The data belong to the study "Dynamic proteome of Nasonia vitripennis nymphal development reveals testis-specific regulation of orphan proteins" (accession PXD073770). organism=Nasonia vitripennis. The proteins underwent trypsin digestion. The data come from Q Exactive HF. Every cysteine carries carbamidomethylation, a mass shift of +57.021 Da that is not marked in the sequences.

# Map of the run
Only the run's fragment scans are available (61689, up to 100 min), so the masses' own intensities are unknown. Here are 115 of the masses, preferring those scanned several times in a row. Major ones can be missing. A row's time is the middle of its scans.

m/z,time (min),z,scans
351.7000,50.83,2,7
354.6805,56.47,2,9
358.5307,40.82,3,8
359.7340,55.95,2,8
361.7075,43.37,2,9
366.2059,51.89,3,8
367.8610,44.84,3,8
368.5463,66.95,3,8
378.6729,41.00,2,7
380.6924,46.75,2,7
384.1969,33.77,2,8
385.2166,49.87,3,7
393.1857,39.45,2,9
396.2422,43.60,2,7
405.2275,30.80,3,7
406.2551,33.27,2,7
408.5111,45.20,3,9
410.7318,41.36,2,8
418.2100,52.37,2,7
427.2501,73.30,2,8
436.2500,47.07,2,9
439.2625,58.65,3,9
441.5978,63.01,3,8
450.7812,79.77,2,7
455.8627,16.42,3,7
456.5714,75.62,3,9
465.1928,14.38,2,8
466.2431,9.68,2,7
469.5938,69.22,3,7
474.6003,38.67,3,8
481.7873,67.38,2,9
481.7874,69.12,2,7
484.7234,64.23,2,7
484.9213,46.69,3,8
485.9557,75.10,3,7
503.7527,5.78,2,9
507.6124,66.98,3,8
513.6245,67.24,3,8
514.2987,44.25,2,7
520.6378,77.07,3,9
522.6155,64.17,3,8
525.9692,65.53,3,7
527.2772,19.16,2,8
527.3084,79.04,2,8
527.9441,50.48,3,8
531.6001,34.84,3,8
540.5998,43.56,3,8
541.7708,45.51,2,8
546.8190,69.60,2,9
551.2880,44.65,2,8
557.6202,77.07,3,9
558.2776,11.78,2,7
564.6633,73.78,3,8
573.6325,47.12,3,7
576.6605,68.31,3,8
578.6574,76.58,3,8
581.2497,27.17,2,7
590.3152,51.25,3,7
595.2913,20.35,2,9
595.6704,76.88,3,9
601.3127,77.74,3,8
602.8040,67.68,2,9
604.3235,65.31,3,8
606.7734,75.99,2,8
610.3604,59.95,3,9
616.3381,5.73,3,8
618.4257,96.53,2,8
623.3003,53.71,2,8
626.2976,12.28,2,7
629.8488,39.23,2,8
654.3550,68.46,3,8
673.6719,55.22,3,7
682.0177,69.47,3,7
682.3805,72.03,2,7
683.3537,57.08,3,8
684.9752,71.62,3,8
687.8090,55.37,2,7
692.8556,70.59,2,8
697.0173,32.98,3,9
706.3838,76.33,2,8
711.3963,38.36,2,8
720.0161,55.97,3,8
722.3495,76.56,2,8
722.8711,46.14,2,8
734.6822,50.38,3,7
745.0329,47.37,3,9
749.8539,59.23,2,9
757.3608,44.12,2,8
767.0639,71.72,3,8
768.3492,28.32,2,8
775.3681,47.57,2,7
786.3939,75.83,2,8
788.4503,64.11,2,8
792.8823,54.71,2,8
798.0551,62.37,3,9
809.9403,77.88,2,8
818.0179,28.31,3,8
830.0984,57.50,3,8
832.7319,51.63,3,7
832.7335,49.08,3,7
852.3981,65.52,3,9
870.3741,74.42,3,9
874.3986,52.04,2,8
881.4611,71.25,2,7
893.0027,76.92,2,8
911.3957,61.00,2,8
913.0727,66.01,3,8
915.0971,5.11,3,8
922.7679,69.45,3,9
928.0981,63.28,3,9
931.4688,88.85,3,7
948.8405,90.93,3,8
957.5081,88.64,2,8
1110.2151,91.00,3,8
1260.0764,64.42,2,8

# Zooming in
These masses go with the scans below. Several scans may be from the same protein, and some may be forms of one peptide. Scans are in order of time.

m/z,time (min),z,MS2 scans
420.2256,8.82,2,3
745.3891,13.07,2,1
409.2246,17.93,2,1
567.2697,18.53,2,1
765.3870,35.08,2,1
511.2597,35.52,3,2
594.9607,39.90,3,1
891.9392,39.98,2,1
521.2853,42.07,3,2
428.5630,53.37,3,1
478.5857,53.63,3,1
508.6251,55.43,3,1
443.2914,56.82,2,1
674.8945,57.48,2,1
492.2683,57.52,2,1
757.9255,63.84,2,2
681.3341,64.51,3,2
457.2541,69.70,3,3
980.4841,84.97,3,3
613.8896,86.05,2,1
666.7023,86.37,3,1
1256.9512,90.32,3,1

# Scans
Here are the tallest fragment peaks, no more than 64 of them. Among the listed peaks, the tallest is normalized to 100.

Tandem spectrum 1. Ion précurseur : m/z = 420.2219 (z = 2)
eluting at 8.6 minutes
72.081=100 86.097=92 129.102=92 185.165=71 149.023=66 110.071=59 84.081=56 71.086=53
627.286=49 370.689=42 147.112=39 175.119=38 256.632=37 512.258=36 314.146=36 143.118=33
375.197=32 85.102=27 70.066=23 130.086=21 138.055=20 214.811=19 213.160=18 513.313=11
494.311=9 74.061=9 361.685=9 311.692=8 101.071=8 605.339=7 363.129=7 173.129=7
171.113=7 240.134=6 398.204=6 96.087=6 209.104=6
Leading candidate: VLDHAER
Estimated confidence: 0.99
Protein: G domain-containing protein (107980959, A0A7M7J2Y3)
Marked peaks: immonium V at 72.08; immonium L/I at 86.10; immonium H at 110.07; y1 at 175.12; a2 at 185.17; int(HA) at 209.10; b2 at 213.16; y4^2+ at 256.63; y5^2+ at 314.15; y6-H2O^2+ at 361.69; y6^2+ at 370.69; y3 at 375.20; y4 at 512.26; y5 at 627.29

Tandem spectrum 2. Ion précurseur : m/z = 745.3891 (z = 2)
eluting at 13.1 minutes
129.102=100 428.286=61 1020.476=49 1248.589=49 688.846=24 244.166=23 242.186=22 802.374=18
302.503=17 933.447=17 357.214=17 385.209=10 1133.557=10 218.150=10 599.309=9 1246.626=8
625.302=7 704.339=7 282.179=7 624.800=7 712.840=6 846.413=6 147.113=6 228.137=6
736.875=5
Leading candidate: LKDISSANCEKPK
Estimated confidence: 0.99
Protein: G domain-containing protein (107980959, A0A7M7J2Y3)
Marked peaks: y1-H2O at 129.10; y1 at 147.11; b2 at 242.19; y2 at 244.17; b3 at 357.21; y11^2+ at 624.80; y11^2+ isotope at 625.30; y12^2+ at 688.85; p-NH3^2+ at 736.88; y7 at 846.41; y8 at 933.45; y9 at 1020.48; y10 at 1133.56; y11 at 1248.59

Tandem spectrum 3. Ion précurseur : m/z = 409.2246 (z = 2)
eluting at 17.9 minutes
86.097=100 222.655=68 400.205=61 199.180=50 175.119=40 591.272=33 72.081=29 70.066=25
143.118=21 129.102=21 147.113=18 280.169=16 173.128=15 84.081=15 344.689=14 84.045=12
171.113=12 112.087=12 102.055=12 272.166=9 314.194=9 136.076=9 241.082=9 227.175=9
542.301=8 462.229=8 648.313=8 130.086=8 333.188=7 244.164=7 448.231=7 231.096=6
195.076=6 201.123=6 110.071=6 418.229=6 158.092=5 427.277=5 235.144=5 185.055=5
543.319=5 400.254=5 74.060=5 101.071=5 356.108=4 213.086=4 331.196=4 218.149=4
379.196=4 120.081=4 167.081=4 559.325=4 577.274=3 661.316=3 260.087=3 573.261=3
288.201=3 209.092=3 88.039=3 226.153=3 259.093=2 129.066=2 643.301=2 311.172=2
Leading candidate: LIEEASR
Estimated confidence: 0.95
Protein: G domain-containing protein (107980959, A0A7M7J2Y3)
Marked peaks: immonium E-H2O at 84.05; immonium L/I at 86.10; immonium E at 102.06; immonium R-NH3 at 112.09; y1-NH3 at 158.09; y1 at 175.12; a2 at 199.18; b2 at 227.18; y3 at 333.19; y4 at 462.23; y5-H2O at 573.26; y5 at 591.27

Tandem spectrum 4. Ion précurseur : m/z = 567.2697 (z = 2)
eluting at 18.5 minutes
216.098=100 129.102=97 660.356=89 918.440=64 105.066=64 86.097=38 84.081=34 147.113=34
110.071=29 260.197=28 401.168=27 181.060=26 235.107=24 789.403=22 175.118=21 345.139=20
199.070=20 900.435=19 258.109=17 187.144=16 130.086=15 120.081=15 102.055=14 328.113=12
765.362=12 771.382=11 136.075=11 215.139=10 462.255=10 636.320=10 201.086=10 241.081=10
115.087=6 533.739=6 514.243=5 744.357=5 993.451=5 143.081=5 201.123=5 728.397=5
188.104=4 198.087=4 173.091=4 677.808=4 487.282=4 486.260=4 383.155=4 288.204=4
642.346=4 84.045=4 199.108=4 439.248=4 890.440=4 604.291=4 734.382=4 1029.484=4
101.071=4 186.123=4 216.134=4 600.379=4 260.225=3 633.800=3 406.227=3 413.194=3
Leading candidate: SQEEPTSDIK
Estimated confidence: 0.99
Protein: G domain-containing protein (107980959, A0A7M7J2Y3)
Marked peaks: immonium E-H2O at 84.05; immonium K-NH3 at 84.08; immonium L/I at 86.10; immonium Q at 101.07; immonium E at 102.06; y1-H2O at 129.10; y1-NH3 at 130.09; y1 at 147.11; a2 at 188.10; b2-H2O at 198.09; b2-NH3 at 199.07; int(PT) at 199.11; b2 at 216.10; int(QE) at 258.11; y2 at 260.20; b3-NH3 at 328.11; b3 at 345.14; int(PTSD) at 401.17; y4 at 462.26; y6-H2O at 642.35; y6 at 660.36; y7-H2O at 771.38; y7 at 789.40; y8-H2O at 900.44; y8 at 918.44

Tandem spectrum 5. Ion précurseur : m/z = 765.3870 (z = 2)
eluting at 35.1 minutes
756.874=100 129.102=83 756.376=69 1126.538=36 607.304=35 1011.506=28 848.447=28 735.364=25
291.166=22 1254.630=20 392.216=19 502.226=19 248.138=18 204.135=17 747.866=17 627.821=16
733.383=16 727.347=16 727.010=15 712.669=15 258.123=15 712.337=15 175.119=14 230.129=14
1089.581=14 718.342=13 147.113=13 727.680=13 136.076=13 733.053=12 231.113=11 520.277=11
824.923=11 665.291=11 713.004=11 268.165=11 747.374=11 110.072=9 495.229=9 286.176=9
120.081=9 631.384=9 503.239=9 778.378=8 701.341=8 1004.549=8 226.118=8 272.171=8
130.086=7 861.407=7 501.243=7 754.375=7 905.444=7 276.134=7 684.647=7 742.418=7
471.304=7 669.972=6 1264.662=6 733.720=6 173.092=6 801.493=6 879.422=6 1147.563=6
Leading candidate: QFKDYLQSQTSGK
Estimated confidence: 0.99
Protein: G domain-containing protein (107980959, A0A7M7J2Y3)
Marked peaks: immonium F at 120.08; y1-H2O at 129.10; y1-NH3 at 130.09; immonium Y at 136.08; y1 at 147.11; y2 at 204.14; a2 at 248.14; b2-H2O at 258.12; b2 at 276.13; y3 at 291.17; y4 at 392.22; b4-H2O at 501.24; b4-NH3 at 502.23; y5 at 520.28; y6 at 607.30; y11^2+ at 627.82; b5-NH3 at 665.29; y7-NH3 at 718.34; y7 at 735.36; p-H2O^2+ at 756.38; p-NH3^2+ at 756.87; b6-NH3 at 778.38; y8 at 848.45; b7-H2O at 905.44; y9 at 1011.51; y10 at 1126.54; y11 at 1254.63

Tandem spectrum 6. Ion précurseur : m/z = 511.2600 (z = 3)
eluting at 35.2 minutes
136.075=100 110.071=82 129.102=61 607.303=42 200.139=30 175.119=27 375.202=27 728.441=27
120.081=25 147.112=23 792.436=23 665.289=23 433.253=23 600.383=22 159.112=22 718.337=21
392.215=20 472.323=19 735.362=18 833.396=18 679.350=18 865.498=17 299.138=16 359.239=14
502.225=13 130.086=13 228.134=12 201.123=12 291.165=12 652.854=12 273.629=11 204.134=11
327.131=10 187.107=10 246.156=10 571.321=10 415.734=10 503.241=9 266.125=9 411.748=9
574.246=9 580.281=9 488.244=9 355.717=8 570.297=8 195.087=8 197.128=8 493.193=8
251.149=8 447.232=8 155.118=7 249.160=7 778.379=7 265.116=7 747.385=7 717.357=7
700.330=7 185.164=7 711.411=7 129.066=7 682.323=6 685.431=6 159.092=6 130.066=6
Leading candidate: QFKDYLQSQTSGK via the M+2 peak
Estimated confidence: 0.99
Protein: G domain-containing protein (107980959, A0A7M7J2Y3)
Marked peaks: immonium F at 120.08; y1-H2O at 129.10; y1-NH3 at 130.09; immonium Y at 136.08; y1 at 147.11; y2-NH3 at 187.11; y2 at 204.13; y3 at 291.17; y4 at 392.22; b4-NH3 at 502.23; y5-NH3 at 503.24; y6 at 607.30; b5-NH3 at 665.29; b5 at 682.32; y7-H2O at 717.36; y7-NH3 at 718.34; y7 at 735.36; b6-NH3 at 778.38

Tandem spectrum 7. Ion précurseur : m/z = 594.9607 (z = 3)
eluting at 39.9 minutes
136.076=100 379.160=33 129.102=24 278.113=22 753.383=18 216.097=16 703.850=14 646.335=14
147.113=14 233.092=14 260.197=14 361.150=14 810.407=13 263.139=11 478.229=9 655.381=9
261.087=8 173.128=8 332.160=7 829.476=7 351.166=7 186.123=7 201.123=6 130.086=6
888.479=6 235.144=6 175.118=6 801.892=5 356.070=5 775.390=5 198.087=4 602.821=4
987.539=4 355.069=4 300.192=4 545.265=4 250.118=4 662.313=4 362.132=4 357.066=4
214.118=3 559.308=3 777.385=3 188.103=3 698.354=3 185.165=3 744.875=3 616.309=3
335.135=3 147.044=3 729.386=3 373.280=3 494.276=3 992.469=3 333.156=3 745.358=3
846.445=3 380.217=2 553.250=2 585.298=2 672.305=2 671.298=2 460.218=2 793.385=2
Leading candidate: YNVDSSCKDNNLIIK
Estimated confidence: 0.99
Protein: G domain-containing protein (107980959, A0A7M7J2Y3)
Marked peaks: y1-H2O at 129.10; y1-NH3 at 130.09; immonium Y at 136.08; y1 at 147.11; int(NV-CO) at 186.12; int(NV) at 214.12; a2 at 250.12; y2 at 260.20; b2-NH3 at 261.09; b2 at 278.11; y3 at 373.28; y9^2+ at 559.31; y10^2+ at 602.82; y11^2+ at 646.34; y12^2+ at 703.85; y13-NH3^2+ at 744.88; y13^2+ at 753.38; y14-NH3^2+ at 801.89; y14^2+ at 810.41; y7 at 829.48

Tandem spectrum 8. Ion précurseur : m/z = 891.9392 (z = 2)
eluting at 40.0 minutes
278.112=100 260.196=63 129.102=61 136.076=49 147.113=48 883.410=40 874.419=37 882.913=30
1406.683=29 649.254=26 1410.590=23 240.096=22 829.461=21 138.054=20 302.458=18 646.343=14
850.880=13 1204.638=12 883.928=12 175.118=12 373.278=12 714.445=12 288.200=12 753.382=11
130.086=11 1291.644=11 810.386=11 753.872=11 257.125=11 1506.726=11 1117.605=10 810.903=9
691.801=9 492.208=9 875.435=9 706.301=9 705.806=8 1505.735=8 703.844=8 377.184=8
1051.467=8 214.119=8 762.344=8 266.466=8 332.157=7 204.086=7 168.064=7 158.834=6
The same neutral mass as scan 7, at another charge and at about the same time. Shared peaks include scan 7's b2, y1, y2, y3, y11^2+, y12^2+ and y13^2+.
Leading candidate: YNVDSSCKDNNLIIK
Estimated confidence: 0.99
Protein: G domain-containing protein (107980959, A0A7M7J2Y3)
Marked peaks: y1-H2O at 129.10; y1-NH3 at 130.09; immonium Y at 136.08; y1 at 147.11; int(NV) at 214.12; y2 at 260.20; b2 at 278.11; y3 at 373.28; b3 at 377.18; b4 at 492.21; y11^2+ at 646.34; b11^2+ at 649.25; y12^2+ at 703.84; b12^2+ at 705.81; y6 at 714.45; y13^2+ at 753.38; b13^2+ at 762.34; b14-NH3^2+ at 810.39; p-NH3^2+ at 883.41; y9 at 1117.61; y10 at 1204.64; y11 at 1291.64; y12 at 1406.68; b12 at 1410.59; y13 at 1505.74; y13 isotope at 1506.73

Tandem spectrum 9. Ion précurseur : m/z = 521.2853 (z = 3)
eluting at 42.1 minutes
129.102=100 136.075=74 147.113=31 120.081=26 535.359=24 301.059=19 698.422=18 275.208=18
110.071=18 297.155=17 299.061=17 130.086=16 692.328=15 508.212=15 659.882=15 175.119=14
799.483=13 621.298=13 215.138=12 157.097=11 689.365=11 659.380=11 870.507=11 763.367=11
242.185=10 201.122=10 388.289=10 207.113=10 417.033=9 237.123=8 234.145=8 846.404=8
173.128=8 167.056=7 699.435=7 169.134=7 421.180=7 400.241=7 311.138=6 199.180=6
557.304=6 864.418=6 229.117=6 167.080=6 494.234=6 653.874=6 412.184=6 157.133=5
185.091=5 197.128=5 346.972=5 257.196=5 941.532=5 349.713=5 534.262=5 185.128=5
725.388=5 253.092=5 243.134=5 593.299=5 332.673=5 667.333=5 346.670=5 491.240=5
Leading candidate: SPAHDIAATYFIKK
Estimated confidence: 0.99
Protein: G domain-containing protein (107980959, A0A7M7J2Y3)
Marked peaks: immonium H at 110.07; immonium F at 120.08; y1-H2O at 129.10; y1-NH3 at 130.09; immonium Y at 136.08; y1 at 147.11; a2 at 157.10; int(IA-CO) at 157.13; b2-H2O at 167.08; b2 at 185.09; int(IA) at 185.13; int(DI-CO) at 201.12; int(DI) at 229.12; int(IK) at 242.19; int(HD) at 253.09; y2-H2O at 257.20; y2 at 275.21; int(YF) at 311.14; b7^2+ at 346.67; y5^2+ at 349.71; y3 at 388.29; y6^2+ at 400.24; int(TYF) at 412.18; int(PAHD) at 421.18; b5 at 508.21; int(PAHDI) at 534.26; y4 at 535.36; a6 at 593.30; b6 at 621.30; b7 at 692.33; y5 at 698.42; b8 at 763.37; b9-H2O at 846.40; b9 at 864.42; y7 at 870.51; y8 at 941.53

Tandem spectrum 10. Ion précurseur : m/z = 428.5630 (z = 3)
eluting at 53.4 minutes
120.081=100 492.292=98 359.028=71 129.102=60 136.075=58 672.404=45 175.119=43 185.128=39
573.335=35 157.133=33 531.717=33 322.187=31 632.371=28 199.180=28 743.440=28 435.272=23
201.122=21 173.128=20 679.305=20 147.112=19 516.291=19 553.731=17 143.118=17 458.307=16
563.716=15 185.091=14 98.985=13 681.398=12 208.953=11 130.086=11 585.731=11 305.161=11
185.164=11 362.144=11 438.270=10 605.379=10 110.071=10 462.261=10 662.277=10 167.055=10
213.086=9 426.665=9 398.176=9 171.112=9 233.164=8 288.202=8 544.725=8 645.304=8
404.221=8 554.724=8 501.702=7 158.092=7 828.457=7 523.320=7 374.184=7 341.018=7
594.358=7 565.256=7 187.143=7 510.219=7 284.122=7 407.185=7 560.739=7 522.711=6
Leading candidate: DGKYTNIGLFR
Estimated confidence: 0.99
Protein: G domain-containing protein (107980959, A0A7M7J2Y3)
Marked peaks: immonium F at 120.08; immonium Y at 136.08; y1-NH3 at 158.09; y1 at 175.12; b3-NH3 at 284.12; y2-NH3 at 305.16; y2 at 322.19; y3 at 435.27; y4 at 492.29; b5 at 565.26; y5 at 605.38; b6-NH3 at 662.28; b6 at 679.31
Looks chimeric with: LAVDAVLR (2+, m/z 428.77): b2 at 185.13; y2 at 288.20; y4 at 458.31; y5 at 573.34; y6 at 672.40; y7 at 743.44

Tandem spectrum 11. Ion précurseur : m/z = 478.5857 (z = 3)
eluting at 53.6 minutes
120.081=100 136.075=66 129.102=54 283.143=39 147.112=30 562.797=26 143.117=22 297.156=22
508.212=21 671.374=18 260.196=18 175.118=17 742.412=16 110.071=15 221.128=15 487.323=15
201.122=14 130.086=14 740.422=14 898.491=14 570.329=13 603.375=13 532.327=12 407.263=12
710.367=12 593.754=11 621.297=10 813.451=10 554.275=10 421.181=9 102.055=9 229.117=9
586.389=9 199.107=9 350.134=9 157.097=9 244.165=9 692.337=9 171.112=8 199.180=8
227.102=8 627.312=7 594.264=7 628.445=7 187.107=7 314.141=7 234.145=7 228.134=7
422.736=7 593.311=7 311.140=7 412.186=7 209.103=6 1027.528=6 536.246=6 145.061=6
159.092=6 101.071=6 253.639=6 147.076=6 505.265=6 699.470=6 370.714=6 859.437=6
Relative to scan 9, this peptide measures about 128.10 Da lighter. Recurring here: that scan's b5, b6, b7 and y1. Shifted by that mass: that scan's y3 to 260.20 (y2 here), y4 to 407.26 (y3 here), y5 to 570.33 (y4 here), y7 to 742.41 (y6 here), y8 to 813.45 (y7 here).
Leading candidate: SPAHDIAATYFIK
Estimated confidence: 0.99
Protein: G domain-containing protein (107980959, A0A7M7J2Y3)
Marked peaks: immonium H at 110.07; immonium F at 120.08; y1-H2O at 129.10; y1-NH3 at 130.09; immonium Y at 136.08; y1 at 147.11; a2 at 157.10; int(DI-CO) at 201.12; int(AH) at 209.10; a3 at 228.13; int(DI) at 229.12; y2 at 260.20; int(YF-CO) at 283.14; int(YF) at 311.14; y3 at 407.26; int(TYF) at 412.19; int(PAHD) at 421.18; b5 at 508.21; y4 at 570.33; b6 at 621.30; y5 at 671.37; b7 at 692.34; y6 at 742.41; y7 at 813.45

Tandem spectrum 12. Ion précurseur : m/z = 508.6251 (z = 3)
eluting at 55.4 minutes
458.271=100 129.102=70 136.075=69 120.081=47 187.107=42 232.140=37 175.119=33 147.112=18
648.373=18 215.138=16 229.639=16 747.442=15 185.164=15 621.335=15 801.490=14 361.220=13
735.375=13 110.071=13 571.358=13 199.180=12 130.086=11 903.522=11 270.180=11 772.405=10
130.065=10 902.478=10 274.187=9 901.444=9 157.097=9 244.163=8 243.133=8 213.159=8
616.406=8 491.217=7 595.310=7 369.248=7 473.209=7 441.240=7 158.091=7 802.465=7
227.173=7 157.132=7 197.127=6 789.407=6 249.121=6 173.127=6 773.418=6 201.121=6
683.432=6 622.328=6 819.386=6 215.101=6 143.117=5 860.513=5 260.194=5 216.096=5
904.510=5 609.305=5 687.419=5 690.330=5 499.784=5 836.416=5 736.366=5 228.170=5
Leading candidate: VKLVFTTNYPSVR
Estimated confidence: 0.99
Protein: G domain-containing protein (107980959, A0A7M7J2Y3)
Marked peaks: immonium F at 120.08; immonium Y at 136.08; y1-NH3 at 158.09; y1 at 175.12; b2 at 228.17; y4^2+ at 229.64; y2 at 274.19; y3 at 361.22; y4-NH3 at 441.24; y4 at 458.27; y5 at 621.34; y6 at 735.38; y7 at 836.42; b8 at 903.52

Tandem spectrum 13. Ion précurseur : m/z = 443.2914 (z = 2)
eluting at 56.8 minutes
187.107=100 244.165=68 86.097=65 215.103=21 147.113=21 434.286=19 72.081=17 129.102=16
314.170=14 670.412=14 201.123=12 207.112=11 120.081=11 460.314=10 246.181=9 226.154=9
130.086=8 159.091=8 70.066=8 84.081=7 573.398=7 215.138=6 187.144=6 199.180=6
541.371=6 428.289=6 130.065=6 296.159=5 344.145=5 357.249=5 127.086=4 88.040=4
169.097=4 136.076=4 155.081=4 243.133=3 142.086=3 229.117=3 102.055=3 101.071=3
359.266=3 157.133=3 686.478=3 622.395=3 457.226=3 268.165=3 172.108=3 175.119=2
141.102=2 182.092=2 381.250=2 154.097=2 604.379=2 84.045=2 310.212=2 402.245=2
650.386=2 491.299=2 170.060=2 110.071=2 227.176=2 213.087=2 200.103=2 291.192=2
Leading candidate: QALLTLVK
Estimated confidence: 0.99
Protein: G domain-containing protein (107980959, A0A7M7J2Y3)
Marked peaks: immonium V at 72.08; immonium Q-NH3 at 84.05; immonium K-NH3 at 84.08; immonium L/I at 86.10; a1 at 101.07; y1-H2O at 129.10; y1-NH3 at 130.09; y1 at 147.11; a2 at 172.11; b2-H2O at 182.09; b2 at 200.10; y2 at 246.18; b3-NH3 at 296.16; y3 at 359.27; p-H2O^2+ at 434.29; y4 at 460.31; y5 at 573.40; b6-H2O at 622.40; y6 at 686.48
Looks chimeric with: DVELAIPK (2+, m/z 442.76): b2 at 215.10; y2 at 244.17; b3 at 344.15; y3 at 357.25; y4 at 428.29; b4 at 457.23; y5 at 541.37; y6 at 670.41

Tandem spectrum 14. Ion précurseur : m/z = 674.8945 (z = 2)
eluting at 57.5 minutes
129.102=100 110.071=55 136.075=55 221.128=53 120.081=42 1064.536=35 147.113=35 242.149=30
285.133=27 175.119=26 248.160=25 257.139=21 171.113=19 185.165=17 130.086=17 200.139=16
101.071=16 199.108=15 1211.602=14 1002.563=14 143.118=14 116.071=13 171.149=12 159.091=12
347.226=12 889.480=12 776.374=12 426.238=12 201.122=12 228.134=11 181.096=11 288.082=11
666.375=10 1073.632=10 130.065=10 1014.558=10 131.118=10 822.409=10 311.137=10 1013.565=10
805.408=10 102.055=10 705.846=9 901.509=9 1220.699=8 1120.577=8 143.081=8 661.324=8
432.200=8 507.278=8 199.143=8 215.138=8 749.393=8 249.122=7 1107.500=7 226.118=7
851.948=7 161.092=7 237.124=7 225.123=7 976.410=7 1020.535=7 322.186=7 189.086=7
Leading candidate: KFDNSIALIVTK
Estimated confidence: 0.99
Protein: G domain-containing protein (107980959, A0A7M7J2Y3)
Marked peaks: immonium F at 120.08; y1-H2O at 129.10; y1-NH3 at 130.09; y1 at 147.11; y2 at 248.16; y3 at 347.23; p-NH3^2+ at 666.38; b8 at 889.48; b9 at 1002.56; y10 at 1073.63; y11 at 1220.70

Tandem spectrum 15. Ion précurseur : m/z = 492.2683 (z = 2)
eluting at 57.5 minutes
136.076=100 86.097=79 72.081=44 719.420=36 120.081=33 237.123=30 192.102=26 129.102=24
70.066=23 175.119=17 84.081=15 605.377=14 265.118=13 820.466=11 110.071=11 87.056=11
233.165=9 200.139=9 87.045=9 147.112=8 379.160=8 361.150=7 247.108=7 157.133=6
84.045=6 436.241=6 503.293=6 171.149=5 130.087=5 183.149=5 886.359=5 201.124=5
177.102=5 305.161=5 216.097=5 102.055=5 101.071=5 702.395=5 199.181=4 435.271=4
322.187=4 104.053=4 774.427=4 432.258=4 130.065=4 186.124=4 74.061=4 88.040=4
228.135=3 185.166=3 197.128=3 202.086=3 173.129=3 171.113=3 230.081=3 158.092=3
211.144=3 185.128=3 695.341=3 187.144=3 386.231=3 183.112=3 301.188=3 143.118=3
Against scan 10, this peptide measures about 300.15 Da lighter. Recurring here: that scan's y1, y2, y3 and y5. Moved by the same mass: that scan's b5 to 265.12 (b2 here), b6 to 379.16 (b3 here).
Leading candidate: YTNIGLFR
Estimated confidence: 0.99
Protein: G domain-containing protein (107980959, A0A7M7J2Y3)
Marked peaks: immonium T at 74.06; immonium L/I at 86.10; immonium N at 87.06; immonium F at 120.08; immonium Y at 136.08; int(IG-CO) at 143.12; y1-NH3 at 158.09; int(IG) at 171.11; y1 at 175.12; int(NI-CO) at 200.14; int(TN) at 216.10; int(NI) at 228.14; a2 at 237.12; b2-H2O at 247.11; b2 at 265.12; y2-NH3 at 305.16; y2 at 322.19; b3-H2O at 361.15; b3 at 379.16; y3 at 435.27; y5 at 605.38; y6-NH3 at 702.40; y6 at 719.42; y7 at 820.47

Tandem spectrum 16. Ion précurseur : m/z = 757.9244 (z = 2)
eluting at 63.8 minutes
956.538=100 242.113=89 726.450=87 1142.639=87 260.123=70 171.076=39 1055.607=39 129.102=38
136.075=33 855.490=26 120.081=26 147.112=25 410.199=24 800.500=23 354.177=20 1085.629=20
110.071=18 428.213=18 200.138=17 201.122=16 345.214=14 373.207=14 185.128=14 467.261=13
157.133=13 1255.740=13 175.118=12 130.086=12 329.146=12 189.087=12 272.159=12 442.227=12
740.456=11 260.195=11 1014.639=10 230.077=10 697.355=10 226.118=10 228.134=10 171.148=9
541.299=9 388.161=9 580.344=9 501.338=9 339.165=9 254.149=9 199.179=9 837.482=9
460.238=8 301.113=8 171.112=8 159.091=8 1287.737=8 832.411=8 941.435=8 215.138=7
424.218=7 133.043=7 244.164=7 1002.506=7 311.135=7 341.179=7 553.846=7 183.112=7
Leading candidate: TSALSVTEPQQLLK
Estimated confidence: 0.99
Protein: G domain-containing protein (107980959, A0A7M7J2Y3)
Marked peaks: y1-H2O at 129.10; y1-NH3 at 130.09; y1 at 147.11; int(AL-CO) at 157.13; b2-H2O at 171.08; int(LS-H2O) at 183.11; int(AL) at 185.13; b2 at 189.09; int(LS) at 201.12; int(PQ) at 226.12; b3-H2O at 242.11; int(SAL-H2O) at 254.15; b3 at 260.12; y2 at 260.20; int(SAL) at 272.16; a4 at 345.21; int(PQQ) at 354.18; b4 at 373.21; b5-H2O at 442.23; b5 at 460.24; int(PQQL) at 467.26; y4 at 501.34; b6-H2O at 541.30; int(PQQLL) at 580.34; y6 at 726.45; y7-H2O at 837.48; y7 at 855.49; y8 at 956.54; y9 at 1055.61; y10 at 1142.64

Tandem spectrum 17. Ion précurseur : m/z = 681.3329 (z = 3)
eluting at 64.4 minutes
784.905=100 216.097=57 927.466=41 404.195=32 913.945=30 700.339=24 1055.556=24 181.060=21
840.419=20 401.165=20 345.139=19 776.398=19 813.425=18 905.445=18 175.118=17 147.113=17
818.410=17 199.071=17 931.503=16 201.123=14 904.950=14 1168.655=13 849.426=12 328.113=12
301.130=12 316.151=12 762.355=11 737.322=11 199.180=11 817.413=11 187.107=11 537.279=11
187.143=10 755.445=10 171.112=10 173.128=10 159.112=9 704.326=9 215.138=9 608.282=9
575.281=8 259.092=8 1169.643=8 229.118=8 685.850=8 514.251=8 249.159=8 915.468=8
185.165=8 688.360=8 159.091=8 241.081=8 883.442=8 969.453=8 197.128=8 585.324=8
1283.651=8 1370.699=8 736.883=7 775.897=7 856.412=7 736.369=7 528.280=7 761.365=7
Compared with scan 4, the neutral mass is about 908.45 Da heavier. Shared peaks include scan 4's b2 and b3. Shifted by that mass: that scan's y1 to 1055.56 (y8 here), y2 to 1168.66 (y9 here), y4 to 1370.70 (y11 here).
Leading candidate: SQEEPTSDIKNLYNTFR
Estimated confidence: 0.99
Protein: G domain-containing protein (107980959, A0A7M7J2Y3)
Marked peaks: y1 at 175.12; b2-NH3 at 199.07; int(DI-CO) at 201.12; b2 at 216.10; int(DI) at 229.12; int(EE-H2O) at 241.08; int(EE) at 259.09; int(SDI) at 316.15; b3-NH3 at 328.11; b3 at 345.14; int(PTSD) at 401.17; int(PTSDI) at 514.25; y8^2+ at 528.28; y4 at 537.28; y11^2+ at 685.85; y5 at 700.34; y12^2+ at 736.37; y13-H2O^2+ at 775.90; y13-NH3^2+ at 776.40; y13^2+ at 784.91; y6 at 813.43; y14-H2O^2+ at 840.42; y14^2+ at 849.43; y15-H2O^2+ at 904.95; y15-H2O^2+ isotope at 905.45; y15^2+ at 913.95; y7 at 927.47; y16-NH3^2+ at 969.45; y8 at 1055.56; y9 at 1168.66; y11 at 1370.70

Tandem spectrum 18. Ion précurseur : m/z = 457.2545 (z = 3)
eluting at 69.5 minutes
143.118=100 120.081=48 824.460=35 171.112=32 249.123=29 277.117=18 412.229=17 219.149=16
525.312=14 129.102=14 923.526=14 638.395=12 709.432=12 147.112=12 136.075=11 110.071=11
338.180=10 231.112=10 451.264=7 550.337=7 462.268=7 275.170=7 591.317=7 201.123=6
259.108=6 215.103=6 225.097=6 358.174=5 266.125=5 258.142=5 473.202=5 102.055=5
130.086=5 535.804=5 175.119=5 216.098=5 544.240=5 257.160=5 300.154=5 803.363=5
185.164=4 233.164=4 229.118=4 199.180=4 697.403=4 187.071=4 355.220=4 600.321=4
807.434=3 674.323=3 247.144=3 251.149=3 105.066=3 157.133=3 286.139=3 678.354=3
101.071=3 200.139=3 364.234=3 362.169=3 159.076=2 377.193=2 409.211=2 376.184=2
Leading candidate: AVEFVDALLHQK
Estimated confidence: 0.99
Protein: G domain-containing protein (107980959, A0A7M7J2Y3)
Marked peaks: immonium Q at 101.07; immonium E at 102.06; immonium H at 110.07; immonium F at 120.08; y1-H2O at 129.10; y1-NH3 at 130.09; a2 at 143.12; y1 at 147.11; int(DA-CO) at 159.08; b2 at 171.11; int(DA) at 187.07; int(VE-CO) at 201.12; int(VD) at 215.10; int(FV-CO) at 219.15; int(VE) at 229.12; int(FV) at 247.14; int(EF-CO) at 249.12; int(LH) at 251.15; y2-H2O at 257.16; y2-NH3 at 258.14; int(EF-H2O) at 259.11; int(HQ) at 266.13; y2 at 275.17; int(EF) at 277.12; int(VDA) at 286.14; b3 at 300.15; y6^2+ at 355.22; int(VEF-H2O) at 358.17; int(FVD) at 362.17; int(LLH) at 364.23; int(VEF) at 376.18; y3 at 412.23; y8^2+ at 462.27; y4 at 525.31; y9^2+ at 535.80; y10-H2O^2+ at 591.32; y10^2+ at 600.32; y5 at 638.40; y6 at 709.43; y7-NH3 at 807.43; y7 at 824.46; y8 at 923.53

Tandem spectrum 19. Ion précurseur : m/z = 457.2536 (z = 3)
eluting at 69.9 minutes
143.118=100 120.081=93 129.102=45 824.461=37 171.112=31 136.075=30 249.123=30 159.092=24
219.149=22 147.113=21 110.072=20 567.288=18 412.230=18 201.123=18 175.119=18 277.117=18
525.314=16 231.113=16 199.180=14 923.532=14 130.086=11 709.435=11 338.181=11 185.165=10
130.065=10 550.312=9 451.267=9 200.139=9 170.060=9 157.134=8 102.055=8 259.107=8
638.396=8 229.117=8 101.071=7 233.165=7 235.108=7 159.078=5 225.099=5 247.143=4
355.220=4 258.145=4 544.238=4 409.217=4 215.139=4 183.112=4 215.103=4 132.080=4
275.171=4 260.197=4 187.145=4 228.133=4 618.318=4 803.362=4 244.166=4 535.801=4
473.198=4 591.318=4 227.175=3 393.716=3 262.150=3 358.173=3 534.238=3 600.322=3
The same precursor as scan 18 and at about the same time. Recurring here: that scan's y4, y5, y6, y6^2+, y7, y8, y9^2+ and y10^2+.
Leading candidate: AVEFVDALLHQK
Estimated confidence: 0.99
Protein: G domain-containing protein (107980959, A0A7M7J2Y3)
Marked peaks: immonium Q at 101.07; immonium E at 102.06; immonium H at 110.07; immonium F at 120.08; y1-H2O at 129.10; y1-NH3 at 130.09; a2 at 143.12; y1 at 147.11; b2 at 171.11; int(LL-CO) at 199.18; int(VE-CO) at 201.12; int(VD) at 215.10; int(FV-CO) at 219.15; int(LL) at 227.18; int(VE) at 229.12; int(FV) at 247.14; int(EF-CO) at 249.12; y2-NH3 at 258.15; int(EF-H2O) at 259.11; y2 at 275.17; int(EF) at 277.12; y6^2+ at 355.22; y3 at 412.23; y4 at 525.31; y9^2+ at 535.80; y10-H2O^2+ at 591.32; y10^2+ at 600.32; y5 at 638.40; y6 at 709.44; y7 at 824.46; y8 at 923.53

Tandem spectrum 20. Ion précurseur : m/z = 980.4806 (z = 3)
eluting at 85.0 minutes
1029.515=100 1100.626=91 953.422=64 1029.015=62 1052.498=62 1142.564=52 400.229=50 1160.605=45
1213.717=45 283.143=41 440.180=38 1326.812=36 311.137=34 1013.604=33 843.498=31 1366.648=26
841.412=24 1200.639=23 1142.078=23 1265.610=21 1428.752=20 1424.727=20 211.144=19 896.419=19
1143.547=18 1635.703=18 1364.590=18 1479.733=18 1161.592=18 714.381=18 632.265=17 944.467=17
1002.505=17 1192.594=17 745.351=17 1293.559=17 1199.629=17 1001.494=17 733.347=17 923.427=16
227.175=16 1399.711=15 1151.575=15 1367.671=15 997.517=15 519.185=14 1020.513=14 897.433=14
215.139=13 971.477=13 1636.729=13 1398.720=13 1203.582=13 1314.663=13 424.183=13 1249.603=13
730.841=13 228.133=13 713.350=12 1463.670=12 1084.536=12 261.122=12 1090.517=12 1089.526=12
Leading candidate: TSNVM[Oxidation]KPTEWAQALTNVVGYLDDSQR
Estimated confidence: 0.90
Protein: G domain-containing protein (107980959, A0A7M7J2Y3)
Marked peaks: b13^2+ at 730.84; y6 at 733.35; y7 at 896.42; b17^2+ at 944.47; y8 at 953.42; y9 at 1052.50; y10 at 1151.58; b21^2+ at 1160.61; y11 at 1265.61; y12 at 1366.65; y24-NH3^2+ at 1367.67; y13 at 1479.73
Looks chimeric with: MANSDILISGLGGLGVEIAK (2+, m/z 979.54): b5 at 519.19; b6 at 632.27; b7 at 745.35; y12 at 1100.63; y13 at 1213.72

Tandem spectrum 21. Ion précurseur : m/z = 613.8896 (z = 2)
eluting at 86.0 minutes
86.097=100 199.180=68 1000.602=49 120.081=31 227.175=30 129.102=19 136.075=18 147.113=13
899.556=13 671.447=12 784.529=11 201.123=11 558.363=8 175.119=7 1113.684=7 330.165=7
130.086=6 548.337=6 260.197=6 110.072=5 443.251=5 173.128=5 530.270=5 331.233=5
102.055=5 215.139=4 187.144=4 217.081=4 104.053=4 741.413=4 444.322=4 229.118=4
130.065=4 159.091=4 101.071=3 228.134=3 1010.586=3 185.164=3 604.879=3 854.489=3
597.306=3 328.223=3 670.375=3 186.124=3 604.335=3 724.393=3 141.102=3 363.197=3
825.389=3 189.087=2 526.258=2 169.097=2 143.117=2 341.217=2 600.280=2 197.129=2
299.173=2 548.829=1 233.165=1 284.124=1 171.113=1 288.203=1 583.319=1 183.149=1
Leading candidate: ILTDLLNLALK
Estimated confidence: 0.99
Protein: G domain-containing protein (107980959, A0A7M7J2Y3)
Marked peaks: immonium L/I at 86.10; y1-H2O at 129.10; y1-NH3 at 130.09; y1 at 147.11; int(LT-CO) at 187.14; int(TD-CO) at 189.09; int(LT-H2O) at 197.13; a2 at 199.18; int(DL-CO) at 201.12; int(LT) at 215.14; int(TD) at 217.08; b2 at 227.18; int(LN) at 228.13; int(DL) at 229.12; y2 at 260.20; int(NLA) at 299.17; b3 at 328.22; int(LTD) at 330.17; y3 at 331.23; int(LLN) at 341.22; b4 at 443.25; y4 at 444.32; y10-H2O^2+ at 548.34; y10-NH3^2+ at 548.83; y5 at 558.36; p-H2O^2+ at 604.88; y6 at 671.45; y7 at 784.53; y8 at 899.56; y9 at 1000.60; y10 at 1113.68

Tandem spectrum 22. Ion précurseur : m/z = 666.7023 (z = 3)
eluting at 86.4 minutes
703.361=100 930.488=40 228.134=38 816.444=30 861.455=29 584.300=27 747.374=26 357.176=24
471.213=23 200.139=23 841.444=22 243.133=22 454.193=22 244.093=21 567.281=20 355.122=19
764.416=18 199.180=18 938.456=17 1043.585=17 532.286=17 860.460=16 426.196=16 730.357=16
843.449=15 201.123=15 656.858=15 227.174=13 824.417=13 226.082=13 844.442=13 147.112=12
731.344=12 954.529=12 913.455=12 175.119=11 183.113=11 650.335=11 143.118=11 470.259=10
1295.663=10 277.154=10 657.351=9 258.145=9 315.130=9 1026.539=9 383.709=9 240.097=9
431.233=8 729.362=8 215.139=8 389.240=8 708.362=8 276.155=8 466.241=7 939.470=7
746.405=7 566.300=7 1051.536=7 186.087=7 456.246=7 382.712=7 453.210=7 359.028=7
Leading candidate: INENIVTGILNIGQEIEK via the M+1 peak
Estimated confidence: 0.99
Protein: G domain-containing protein (107980959, A0A7M7J2Y3)
Marked peaks: y1 at 147.11; int(VT-H2O) at 183.11; int(GQ) at 186.09; int(IL-CO) at 199.18; a2 at 200.14; int(VT) at 201.12; int(EI-CO) at 215.14; int(NE-H2O) at 226.08; int(IL) at 227.17; b2 at 228.13; int(EI) at 243.13; int(NE) at 244.09; y2-H2O at 258.15; y2 at 276.16; int(GQE) at 315.13; b3 at 357.18; y3 at 389.24; b4-H2O at 453.21; b4-NH3 at 454.19; int(ENIV) at 456.25; b4 at 471.21; b5-H2O at 566.30; b5-NH3 at 567.28; b5 at 584.30; y6 at 703.36; y7 at 816.44; b8-NH3 at 824.42; b8 at 841.44; y8-NH3 at 913.46; y8 at 930.49; b9 at 954.53; y9-NH3 at 1026.54; y9 at 1043.59

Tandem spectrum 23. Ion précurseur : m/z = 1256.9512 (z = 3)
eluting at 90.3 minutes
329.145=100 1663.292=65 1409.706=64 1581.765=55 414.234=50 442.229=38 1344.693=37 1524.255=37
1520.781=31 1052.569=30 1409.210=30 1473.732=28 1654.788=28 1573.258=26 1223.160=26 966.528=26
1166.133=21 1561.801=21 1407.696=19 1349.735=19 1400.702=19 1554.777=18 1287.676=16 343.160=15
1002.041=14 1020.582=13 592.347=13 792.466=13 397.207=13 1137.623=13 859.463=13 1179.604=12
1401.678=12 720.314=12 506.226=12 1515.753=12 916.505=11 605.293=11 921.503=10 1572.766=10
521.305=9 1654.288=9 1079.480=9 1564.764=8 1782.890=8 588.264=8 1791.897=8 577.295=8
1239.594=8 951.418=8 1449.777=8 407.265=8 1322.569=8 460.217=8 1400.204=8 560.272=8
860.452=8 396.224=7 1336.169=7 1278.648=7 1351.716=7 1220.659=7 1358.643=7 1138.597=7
Leading candidate: VDNIYDTEENENGGITATLRPDESIVESIANFLK via the M+2 peak
Estimated confidence: 0.99
Protein: G domain-containing protein (107980959, A0A7M7J2Y3)
Marked peaks: b3 at 329.15; int(DNI) at 343.16; y3 at 407.27; a4 at 414.23; b4 at 442.23; int(DNIY) at 506.23; y4 at 521.31; a5 at 577.30; b5-NH3 at 588.26; y5 at 592.35; b5 at 605.29; b6 at 720.31; y7 at 792.47; y15^2+ at 859.46; y8 at 921.50; y17^2+ at 966.53; y18^2+ at 1002.04; y9 at 1020.58; y19^2+ at 1052.57; y21^2+ at 1137.62; y22^2+ at 1166.13; y23^2+ at 1223.16; y24-H2O^2+ at 1278.65; y24^2+ at 1287.68; y25-NH3^2+ at 1336.17; y25^2+ at 1344.69; y12 at 1349.74; y26-H2O^2+ at 1400.20; y26-NH3^2+ at 1400.70; y26^2+ at 1409.21; y26^2+ isotope at 1409.71; y27^2+ at 1473.73; y28-NH3^2+ at 1515.75; y28^2+ at 1524.26; y14 at 1561.80; y29-H2O^2+ at 1572.77; y29-NH3^2+ at 1573.26; y29^2+ at 1581.77; y30-H2O^2+ at 1654.29; y30-NH3^2+ at 1654.79; y30^2+ at 1663.29

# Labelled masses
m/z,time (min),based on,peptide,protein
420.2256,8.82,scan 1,VLDHAER,G domain-containing protein (A0A7M7J2Y3)
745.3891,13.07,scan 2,LKDISSANCEKPK,G domain-containing protein (A0A7M7J2Y3)
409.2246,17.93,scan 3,LIEEASR,G domain-containing protein (A0A7M7J2Y3)
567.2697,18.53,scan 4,SQEEPTSDIK,G domain-containing protein (A0A7M7J2Y3)
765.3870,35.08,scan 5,QFKDYLQSQTSGK,G domain-containing protein (A0A7M7J2Y3)
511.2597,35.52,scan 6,QFKDYLQSQTSGK via the M+2 peak,G domain-containing protein (A0A7M7J2Y3)
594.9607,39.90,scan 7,YNVDSSCKDNNLIIK,G domain-containing protein (A0A7M7J2Y3)
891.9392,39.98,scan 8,YNVDSSCKDNNLIIK,G domain-containing protein (A0A7M7J2Y3)
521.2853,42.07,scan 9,SPAHDIAATYFIKK,G domain-containing protein (A0A7M7J2Y3)
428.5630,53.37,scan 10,DGKYTNIGLFR,G domain-containing protein (A0A7M7J2Y3)
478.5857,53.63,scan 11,SPAHDIAATYFIK,G domain-containing protein (A0A7M7J2Y3)
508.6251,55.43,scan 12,VKLVFTTNYPSVR,G domain-containing protein (A0A7M7J2Y3)
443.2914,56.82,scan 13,QALLTLVK,G domain-containing protein (A0A7M7J2Y3)
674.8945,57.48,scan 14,KFDNSIALIVTK,G domain-containing protein (A0A7M7J2Y3)
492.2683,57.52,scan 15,YTNIGLFR,G domain-containing protein (A0A7M7J2Y3)
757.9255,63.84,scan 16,TSALSVTEPQQLLK,G domain-containing protein (A0A7M7J2Y3)
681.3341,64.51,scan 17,SQEEPTSDIKNLYNTFR,G domain-containing protein (A0A7M7J2Y3)
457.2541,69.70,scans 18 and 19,AVEFVDALLHQK,G domain-containing protein (A0A7M7J2Y3)
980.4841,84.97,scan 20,TSNVM[Oxidation]KPTEWAQALTNVVGYLDDSQR,G domain-containing protein (A0A7M7J2Y3)
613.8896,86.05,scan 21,ILTDLLNLALK,G domain-containing protein (A0A7M7J2Y3)
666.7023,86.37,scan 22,INENIVTGILNIGQEIEK via the M+1 peak,G domain-containing protein (A0A7M7J2Y3)
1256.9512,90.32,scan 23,VDNIYDTEENENGGITATLRPDESIVESIANFLK via the M+2 peak,G domain-containing protein (A0A7M7J2Y3)

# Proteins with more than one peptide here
- Scans 1, 2, 3, 4, 5, 6, 7, 8, 9, 10, 11, 12, 13, 14, 15, 16, 17, 18, 19, 20, 21, 22 and 23: 20 peptides of G domain-containing protein (107980959, A0A7M7J2Y3). These scans cover residues 2-8, 119-152, 158-165, 176-234, 241-263, 321-338, 342-358, 369-382, 419-444, 524-549 and 555-567 of its 1907 residues.